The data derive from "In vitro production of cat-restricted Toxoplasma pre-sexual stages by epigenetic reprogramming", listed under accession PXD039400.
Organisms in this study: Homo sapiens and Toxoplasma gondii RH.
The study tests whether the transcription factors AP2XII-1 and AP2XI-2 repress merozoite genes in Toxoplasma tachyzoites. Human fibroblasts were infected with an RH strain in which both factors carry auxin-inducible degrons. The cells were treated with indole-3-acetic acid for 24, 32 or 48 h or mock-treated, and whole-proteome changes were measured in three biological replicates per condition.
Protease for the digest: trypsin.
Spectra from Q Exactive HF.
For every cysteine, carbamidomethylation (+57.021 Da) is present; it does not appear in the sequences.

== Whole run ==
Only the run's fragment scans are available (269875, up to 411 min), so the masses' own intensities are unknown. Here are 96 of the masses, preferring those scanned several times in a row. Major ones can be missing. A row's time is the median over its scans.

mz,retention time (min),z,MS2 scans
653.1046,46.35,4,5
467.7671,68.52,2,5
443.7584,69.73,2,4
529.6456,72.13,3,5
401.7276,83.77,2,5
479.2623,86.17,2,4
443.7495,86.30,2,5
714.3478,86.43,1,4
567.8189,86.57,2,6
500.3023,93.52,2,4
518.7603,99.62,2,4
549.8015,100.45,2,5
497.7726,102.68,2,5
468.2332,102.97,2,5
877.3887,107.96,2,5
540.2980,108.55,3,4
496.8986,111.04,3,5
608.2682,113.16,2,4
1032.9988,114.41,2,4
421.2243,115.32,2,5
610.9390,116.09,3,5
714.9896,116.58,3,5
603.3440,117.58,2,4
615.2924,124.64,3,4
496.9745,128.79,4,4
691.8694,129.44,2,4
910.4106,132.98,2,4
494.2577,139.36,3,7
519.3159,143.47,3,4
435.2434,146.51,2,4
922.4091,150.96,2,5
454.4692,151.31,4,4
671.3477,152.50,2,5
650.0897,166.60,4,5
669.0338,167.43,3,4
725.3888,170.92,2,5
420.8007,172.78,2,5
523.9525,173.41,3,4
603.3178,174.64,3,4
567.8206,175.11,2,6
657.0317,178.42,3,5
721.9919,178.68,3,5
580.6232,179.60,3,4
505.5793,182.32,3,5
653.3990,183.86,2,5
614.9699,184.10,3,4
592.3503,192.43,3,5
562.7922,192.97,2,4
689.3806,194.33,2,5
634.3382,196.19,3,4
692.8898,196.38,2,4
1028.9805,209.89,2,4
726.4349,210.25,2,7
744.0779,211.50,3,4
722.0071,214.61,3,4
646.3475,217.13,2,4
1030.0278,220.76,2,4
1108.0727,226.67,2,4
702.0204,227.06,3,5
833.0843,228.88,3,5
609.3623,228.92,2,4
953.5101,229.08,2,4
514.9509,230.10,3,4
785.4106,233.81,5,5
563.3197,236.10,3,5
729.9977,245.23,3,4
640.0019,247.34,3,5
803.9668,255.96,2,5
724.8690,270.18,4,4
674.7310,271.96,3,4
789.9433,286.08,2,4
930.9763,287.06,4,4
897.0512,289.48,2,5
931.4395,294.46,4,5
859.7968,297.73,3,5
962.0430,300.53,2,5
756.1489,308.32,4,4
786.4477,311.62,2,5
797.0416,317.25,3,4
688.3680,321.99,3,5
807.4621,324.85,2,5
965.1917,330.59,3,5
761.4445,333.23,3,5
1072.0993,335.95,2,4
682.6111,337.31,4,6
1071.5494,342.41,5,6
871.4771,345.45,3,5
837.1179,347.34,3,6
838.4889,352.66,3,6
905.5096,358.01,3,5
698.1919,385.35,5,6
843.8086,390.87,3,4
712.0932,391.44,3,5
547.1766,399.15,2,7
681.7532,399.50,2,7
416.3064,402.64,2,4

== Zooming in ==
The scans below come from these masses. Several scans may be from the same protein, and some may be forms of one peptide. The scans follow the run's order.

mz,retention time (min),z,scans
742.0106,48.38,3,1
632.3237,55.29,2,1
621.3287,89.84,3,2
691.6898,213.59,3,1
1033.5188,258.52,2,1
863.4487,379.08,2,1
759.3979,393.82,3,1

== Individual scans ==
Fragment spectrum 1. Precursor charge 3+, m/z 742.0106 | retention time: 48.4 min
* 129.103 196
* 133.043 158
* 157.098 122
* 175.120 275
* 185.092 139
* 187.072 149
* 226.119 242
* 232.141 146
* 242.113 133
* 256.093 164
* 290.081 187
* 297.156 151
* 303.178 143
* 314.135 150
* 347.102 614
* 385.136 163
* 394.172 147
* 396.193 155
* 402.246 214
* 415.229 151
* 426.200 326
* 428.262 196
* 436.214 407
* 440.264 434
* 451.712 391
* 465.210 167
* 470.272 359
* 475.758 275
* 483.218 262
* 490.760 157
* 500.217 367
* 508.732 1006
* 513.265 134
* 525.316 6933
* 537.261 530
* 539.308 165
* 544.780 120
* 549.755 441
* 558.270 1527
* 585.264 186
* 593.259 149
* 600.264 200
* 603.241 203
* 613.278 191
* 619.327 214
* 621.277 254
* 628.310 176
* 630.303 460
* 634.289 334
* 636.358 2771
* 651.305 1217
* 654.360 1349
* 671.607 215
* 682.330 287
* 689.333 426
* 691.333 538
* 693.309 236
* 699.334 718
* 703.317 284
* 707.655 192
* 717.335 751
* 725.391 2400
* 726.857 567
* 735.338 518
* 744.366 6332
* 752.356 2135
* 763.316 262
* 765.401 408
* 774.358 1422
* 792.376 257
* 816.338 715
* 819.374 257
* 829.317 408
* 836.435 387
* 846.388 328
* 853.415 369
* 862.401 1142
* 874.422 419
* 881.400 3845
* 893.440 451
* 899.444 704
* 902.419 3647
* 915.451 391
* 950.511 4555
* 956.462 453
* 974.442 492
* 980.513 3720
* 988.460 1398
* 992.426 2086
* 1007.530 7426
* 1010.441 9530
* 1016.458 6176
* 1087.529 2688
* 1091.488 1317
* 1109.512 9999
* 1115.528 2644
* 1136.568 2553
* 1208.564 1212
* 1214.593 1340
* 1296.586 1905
Best match: LRAECSGQNVVEETNTSSSR
Match probability: 0.90
Runners-up: none close
Source protein: Uncharacterized protein (TGRH88_025310, A0A7J6K8H3, Toxoplasma gondii)
Explained peaks:
imm. C(cam) 133.043
y1 175.120
int(EC) 290.081
y4 436.214
b8++ 451.712
b4 470.272
b9-NH3++ 500.217
b9++ 508.732
y5 537.261
b10-NH3++ 549.755
b10++ 558.270
b5-NH3 613.278
b5 630.303
y6-NH3 634.289
y6 651.305
b6-H2O 699.334
b6 717.335
y7-NH3 735.338
y7 752.356
b7 774.358
a8 874.422
y8 881.400
b8 902.419
a9 988.460
y9-H2O 992.426
y9 1010.441
b9 1016.458
a10 1087.529
y10-H2O 1091.488
y10 1109.512
b10 1115.528
y11 1208.564
b11 1214.593

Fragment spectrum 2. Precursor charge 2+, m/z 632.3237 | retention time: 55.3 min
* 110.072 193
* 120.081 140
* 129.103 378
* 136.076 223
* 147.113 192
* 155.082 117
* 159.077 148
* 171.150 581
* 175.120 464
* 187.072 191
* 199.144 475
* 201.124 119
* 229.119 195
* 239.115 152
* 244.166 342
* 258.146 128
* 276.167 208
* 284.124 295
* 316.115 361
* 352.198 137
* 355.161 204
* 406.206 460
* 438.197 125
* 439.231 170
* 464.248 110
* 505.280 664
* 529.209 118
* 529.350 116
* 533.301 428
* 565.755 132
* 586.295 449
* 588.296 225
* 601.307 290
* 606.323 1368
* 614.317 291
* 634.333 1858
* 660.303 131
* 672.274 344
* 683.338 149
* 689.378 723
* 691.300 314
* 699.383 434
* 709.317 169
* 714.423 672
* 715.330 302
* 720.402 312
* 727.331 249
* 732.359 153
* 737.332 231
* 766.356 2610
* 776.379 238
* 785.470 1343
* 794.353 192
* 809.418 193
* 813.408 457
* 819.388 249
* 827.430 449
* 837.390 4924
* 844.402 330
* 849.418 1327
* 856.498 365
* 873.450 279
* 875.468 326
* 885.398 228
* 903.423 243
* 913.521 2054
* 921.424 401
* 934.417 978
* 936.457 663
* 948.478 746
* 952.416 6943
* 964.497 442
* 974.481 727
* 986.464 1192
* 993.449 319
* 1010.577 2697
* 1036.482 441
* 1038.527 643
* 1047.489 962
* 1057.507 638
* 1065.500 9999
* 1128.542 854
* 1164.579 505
Best match: VVLDACTVSGSR
Match probability: 0.99
Runners-up: none close
Source protein: Uncharacterized protein (TGRH88_025310, A0A7J6K8H3, Toxoplasma gondii)
Explained peaks:
int(DA-CO) 159.077
a2 171.150
y1 175.120
int(DA) 187.072
b2 199.144
int(TV) 201.124
int(LD) 229.119
y4 406.206
y5 505.280
y6 606.323
y7 766.356
y8-H2O 819.388
y8 837.390
y9-H2O 934.417
y9 952.416
y10-H2O 1047.489
y10 1065.500
y11 1164.579
Probably mixed in: LAPADATEAAAAENHGYPK, 3+, precursor 632.98. Ions: y1 147.113, y2 244.166, y5 601.307, y7 844.402, y10 1057.507, y11 1128.542

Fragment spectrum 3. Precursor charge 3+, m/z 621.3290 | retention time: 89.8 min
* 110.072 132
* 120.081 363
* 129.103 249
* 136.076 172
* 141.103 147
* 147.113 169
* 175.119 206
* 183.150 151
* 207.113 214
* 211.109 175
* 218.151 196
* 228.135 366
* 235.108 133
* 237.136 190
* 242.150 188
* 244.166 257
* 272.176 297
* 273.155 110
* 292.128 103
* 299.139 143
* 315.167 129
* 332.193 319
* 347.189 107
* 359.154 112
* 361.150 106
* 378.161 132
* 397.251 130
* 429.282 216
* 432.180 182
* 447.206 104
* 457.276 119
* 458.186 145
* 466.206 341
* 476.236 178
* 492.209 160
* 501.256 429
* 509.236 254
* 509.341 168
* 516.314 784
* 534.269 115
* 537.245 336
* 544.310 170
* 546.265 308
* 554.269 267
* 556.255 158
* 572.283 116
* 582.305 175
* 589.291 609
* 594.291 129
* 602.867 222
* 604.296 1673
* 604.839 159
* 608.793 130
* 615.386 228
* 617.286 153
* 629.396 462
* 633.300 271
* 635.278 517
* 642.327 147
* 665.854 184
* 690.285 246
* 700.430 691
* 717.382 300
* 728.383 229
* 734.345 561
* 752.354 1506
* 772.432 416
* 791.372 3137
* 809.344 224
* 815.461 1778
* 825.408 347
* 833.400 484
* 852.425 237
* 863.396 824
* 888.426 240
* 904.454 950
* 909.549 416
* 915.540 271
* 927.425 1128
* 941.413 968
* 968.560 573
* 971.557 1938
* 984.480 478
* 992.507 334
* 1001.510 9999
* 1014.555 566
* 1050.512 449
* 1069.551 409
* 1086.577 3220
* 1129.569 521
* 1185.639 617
Best match: VQASFGSVDGVDALSGKPK
Match probability: 0.99
Runners-up: none close
Source protein: Uncharacterized protein (TGRH88_025310, A0A7J6K8H3, Toxoplasma gondii)
Explained peaks:
imm. F 120.081
y1-H2O 129.103
y1 147.113
b2-NH3 211.109
b2 228.135
y2 244.166
int(SGK) 273.155
int(SFG) 292.128
int(GSVD) 359.154
y4 429.282
y5 516.314
b6-H2O 572.283
y6 629.396
y7 700.430
y8 815.461
y10 971.557
y11-NH3 1069.551
y11 1086.577
y12 1185.639
Probably mixed in: VHNDAQSFDYDHDAFLGAEEAK, 4+, precursor 620.53. Ions: y2 218.151, b2 237.136, y3 347.189, b4 466.206, y4 476.236, b5 537.245, y6 604.296, y7 717.382, y10 1050.512

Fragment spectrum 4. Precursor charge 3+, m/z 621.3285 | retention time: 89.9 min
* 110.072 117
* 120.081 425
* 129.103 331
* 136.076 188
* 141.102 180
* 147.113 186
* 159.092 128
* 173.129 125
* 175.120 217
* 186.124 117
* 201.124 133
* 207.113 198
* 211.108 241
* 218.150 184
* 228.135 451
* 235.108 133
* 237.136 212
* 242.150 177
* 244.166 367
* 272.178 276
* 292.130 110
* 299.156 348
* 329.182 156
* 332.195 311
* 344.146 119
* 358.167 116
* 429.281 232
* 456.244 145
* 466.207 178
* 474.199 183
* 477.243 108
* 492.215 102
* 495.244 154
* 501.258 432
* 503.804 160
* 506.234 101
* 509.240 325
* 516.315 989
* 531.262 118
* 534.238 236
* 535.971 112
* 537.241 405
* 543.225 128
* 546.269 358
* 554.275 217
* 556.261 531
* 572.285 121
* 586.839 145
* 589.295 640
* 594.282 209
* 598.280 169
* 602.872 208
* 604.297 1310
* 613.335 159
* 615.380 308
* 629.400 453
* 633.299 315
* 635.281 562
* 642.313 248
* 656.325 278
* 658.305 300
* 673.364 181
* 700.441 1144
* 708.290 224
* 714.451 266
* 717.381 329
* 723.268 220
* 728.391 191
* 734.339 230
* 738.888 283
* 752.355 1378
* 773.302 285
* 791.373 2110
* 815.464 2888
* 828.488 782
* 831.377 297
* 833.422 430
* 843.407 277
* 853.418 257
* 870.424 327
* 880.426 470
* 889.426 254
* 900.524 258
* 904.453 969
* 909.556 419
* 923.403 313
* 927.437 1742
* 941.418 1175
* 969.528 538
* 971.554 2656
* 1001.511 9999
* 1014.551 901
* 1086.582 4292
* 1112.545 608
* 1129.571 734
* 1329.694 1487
Same precursor as scan 3 and at about the same time. Shared peaks include that scan's y2, y4, y5, y6, y7, y8, y10 and y11.
Best match: VQASFGSVDGVDALSGKPK
Match probability: 0.99
Runners-up: none close
Source protein: Uncharacterized protein (TGRH88_025310, A0A7J6K8H3, Toxoplasma gondii)
Explained peaks:
imm. F 120.081
y1-H2O 129.103
y1 147.113
b2-NH3 211.108
b2 228.135
y2 244.166
int(SFG) 292.130
int(ALSG) 329.182
y4 429.281
y5 516.315
b6-H2O 572.285
y6 629.400
y7 700.441
y15++ 738.888
y8 815.464
y10 971.554
y11 1086.582
y14 1329.694
Probably mixed in: VHNDAQSFDYDHDAFLGAEEAK, 4+, precursor 620.53. Ions: y2 218.150, b2 237.136, b4 466.207, b5 537.241, y6 604.297, y7 717.381

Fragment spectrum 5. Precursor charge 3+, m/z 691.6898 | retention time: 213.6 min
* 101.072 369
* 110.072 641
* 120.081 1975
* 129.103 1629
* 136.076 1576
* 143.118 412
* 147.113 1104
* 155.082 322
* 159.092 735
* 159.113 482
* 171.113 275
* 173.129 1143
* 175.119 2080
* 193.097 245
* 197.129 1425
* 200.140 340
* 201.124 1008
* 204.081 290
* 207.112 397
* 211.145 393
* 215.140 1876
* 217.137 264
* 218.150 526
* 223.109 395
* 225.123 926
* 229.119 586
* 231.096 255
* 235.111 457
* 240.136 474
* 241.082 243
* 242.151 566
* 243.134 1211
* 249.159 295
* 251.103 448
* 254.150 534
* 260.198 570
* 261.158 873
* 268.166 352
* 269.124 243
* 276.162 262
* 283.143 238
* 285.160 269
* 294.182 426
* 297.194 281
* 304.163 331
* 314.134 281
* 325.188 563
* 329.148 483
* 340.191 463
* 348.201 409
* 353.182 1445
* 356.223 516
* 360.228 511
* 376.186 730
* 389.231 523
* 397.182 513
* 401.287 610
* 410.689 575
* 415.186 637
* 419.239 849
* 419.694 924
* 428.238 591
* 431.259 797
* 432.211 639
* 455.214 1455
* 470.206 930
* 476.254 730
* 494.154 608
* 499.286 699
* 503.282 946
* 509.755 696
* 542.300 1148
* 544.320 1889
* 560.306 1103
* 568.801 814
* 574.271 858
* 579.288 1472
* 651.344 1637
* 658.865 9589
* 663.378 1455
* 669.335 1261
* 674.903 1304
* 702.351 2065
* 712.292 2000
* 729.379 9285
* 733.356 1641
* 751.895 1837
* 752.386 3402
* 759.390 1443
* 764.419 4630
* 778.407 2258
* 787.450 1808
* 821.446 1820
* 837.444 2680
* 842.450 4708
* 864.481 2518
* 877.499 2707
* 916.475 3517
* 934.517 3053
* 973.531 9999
Best match: ELQEAWTEIGEKVEAAAAK
Match probability: 0.99
Runners-up: none close
Source protein: Uncharacterized protein (TGRH88_025310, A0A7J6K8H3, Toxoplasma gondii)
Explained peaks:
imm. Q 101.072
y1-H2O 129.103
y1 147.113
imm. W 159.092
y2-H2O 200.140
y2-NH3 201.124
a2 215.140
y2 218.150
b2-H2O 225.123
b2 243.134
int(QEA) 329.148
b3-H2O 353.182
y4 360.228
y5 431.259
y6 560.306
y14++ 751.895
y15-H2O++ 778.407
y10 973.531

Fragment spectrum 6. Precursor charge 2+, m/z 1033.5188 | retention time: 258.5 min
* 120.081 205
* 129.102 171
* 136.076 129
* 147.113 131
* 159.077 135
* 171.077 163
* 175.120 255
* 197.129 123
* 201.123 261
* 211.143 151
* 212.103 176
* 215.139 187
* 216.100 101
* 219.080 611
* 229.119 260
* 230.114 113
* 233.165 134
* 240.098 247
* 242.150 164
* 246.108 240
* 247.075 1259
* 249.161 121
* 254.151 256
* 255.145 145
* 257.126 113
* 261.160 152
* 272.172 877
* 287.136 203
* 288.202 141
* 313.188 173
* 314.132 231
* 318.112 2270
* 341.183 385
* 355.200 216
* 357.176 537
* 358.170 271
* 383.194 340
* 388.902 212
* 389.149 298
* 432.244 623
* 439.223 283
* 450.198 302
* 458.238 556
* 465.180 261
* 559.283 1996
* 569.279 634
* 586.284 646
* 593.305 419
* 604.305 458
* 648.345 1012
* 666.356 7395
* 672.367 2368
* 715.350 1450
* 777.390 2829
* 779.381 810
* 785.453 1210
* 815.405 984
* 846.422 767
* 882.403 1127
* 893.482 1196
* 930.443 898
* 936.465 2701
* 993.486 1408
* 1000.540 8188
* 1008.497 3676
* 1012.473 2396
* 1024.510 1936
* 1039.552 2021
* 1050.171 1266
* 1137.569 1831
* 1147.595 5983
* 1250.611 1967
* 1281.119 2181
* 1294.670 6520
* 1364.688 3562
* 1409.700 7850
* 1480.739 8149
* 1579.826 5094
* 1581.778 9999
Best match: VEQQTADFFSQLLTGEPR
Match probability: 0.99
Runners-up: none close
Source protein: Uncharacterized protein (TGRH88_025310, A0A7J6K8H3, Toxoplasma gondii)
Explained peaks:
imm. F 120.081
int(TG) 159.077
y1 175.120
int(LT-H2O) 197.129
a2 201.123
int(QT-H2O) 212.103
int(LT) 215.139
int(SQ) 216.100
b2 229.119
int(QT) 230.114
int(QL) 242.150
y2-NH3 255.145
int(QQ) 257.126
y2 272.172
b3 357.176
int(QQT) 358.170
y4 458.238
y5 559.283
b5 586.284
y6 672.367
y7 785.453
y15-H2O++ 846.422
y9 1000.540
prec-H2O++ 1024.510
y10 1147.595
y11 1294.670
y12 1409.700
y13 1480.739
y14 1581.778

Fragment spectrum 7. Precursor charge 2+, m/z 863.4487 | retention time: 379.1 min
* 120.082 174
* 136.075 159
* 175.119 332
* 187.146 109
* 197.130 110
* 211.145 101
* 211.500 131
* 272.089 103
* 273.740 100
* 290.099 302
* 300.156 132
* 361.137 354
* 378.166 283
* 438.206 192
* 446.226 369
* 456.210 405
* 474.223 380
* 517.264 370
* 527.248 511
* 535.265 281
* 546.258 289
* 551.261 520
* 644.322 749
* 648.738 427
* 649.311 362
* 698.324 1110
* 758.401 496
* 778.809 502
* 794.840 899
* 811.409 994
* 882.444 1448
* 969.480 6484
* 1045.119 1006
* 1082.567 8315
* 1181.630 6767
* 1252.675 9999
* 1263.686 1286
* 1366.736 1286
Best match: SSDALAVLSALFGGFDR
Match probability: 0.99
Runners-up: none close
Source protein: Uncharacterized protein (TGRH88_025310, A0A7J6K8H3, Toxoplasma gondii)
Explained peaks:
imm. F 120.082
y1 175.119
b3-H2O 272.089
b3 290.099
int(DAL) 300.156
b4 361.137
a5 446.226
b5-H2O 456.210
b5 474.223
b6-H2O 527.248
y5 551.261
b7 644.322
y6 698.324
y7 811.409
y8 882.444
y9 969.480
y10 1082.567
y11 1181.630
y12 1252.675

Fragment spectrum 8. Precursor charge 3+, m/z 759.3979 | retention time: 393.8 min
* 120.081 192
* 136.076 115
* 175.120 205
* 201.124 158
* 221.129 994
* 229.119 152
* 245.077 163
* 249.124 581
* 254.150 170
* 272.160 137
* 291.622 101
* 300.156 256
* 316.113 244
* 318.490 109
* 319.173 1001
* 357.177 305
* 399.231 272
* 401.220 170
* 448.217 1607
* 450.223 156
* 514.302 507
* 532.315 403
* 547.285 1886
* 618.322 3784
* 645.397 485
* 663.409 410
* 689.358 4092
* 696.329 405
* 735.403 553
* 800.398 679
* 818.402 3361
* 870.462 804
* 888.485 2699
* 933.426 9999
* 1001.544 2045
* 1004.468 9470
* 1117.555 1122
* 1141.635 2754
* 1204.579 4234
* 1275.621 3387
Best match: TFLGLLDQLASLADEAAVEGSR
Match probability: 0.99
Runners-up: none close
Source protein: Uncharacterized protein (TGRH88_025310, A0A7J6K8H3, Toxoplasma gondii)
Explained peaks:
imm. F 120.081
y1 175.120
int(SL) 201.124
a2 221.129
int(LD) 229.119
int(DE) 245.077
b2 249.124
int(LAS-H2O) 254.150
int(LAS) 272.160
int(LAD) 300.156
int(ADE) 316.113
y3 319.173
int(LDQ) 357.177
b4-H2O 401.220
y4 448.217
b5-H2O 514.302
b5 532.315
y5 547.285
y6 618.322
b6 645.397
y7 689.358
y8-H2O 800.398
y8 818.402
b8 888.485
y9 933.426
y10 1004.468
y11 1117.555
b11-H2O 1141.635
y12 1204.579
y13 1275.621

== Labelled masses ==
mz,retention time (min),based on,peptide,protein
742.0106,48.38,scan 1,LRAECSGQNVVEETNTSSSR,Uncharacterized protein (A0A7J6K8H3)
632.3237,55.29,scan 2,VVLDACTVSGSR,Uncharacterized protein (A0A7J6K8H3)
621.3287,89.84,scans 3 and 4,VQASFGSVDGVDALSGKPK,Uncharacterized protein (A0A7J6K8H3)
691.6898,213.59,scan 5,ELQEAWTEIGEKVEAAAAK,Uncharacterized protein (A0A7J6K8H3)
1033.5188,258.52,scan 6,VEQQTADFFSQLLTGEPR,Uncharacterized protein (A0A7J6K8H3)
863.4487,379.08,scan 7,SSDALAVLSALFGGFDR,Uncharacterized protein (A0A7J6K8H3)
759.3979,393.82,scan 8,TFLGLLDQLASLADEAAVEGSR,Uncharacterized protein (A0A7J6K8H3)

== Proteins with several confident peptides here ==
- Scans 1, 2, 3, 4, 5, 6, 7 and 8: 7 peptides of Uncharacterized protein (TGRH88_025310, A0A7J6K8H3, Toxoplasma gondii). These scans cover residues 1416-1432, 1466-1477, 1574-1592, 1662-1679, 1863-1884, 1920-1939 and 1949-1967 of its 2072 residues.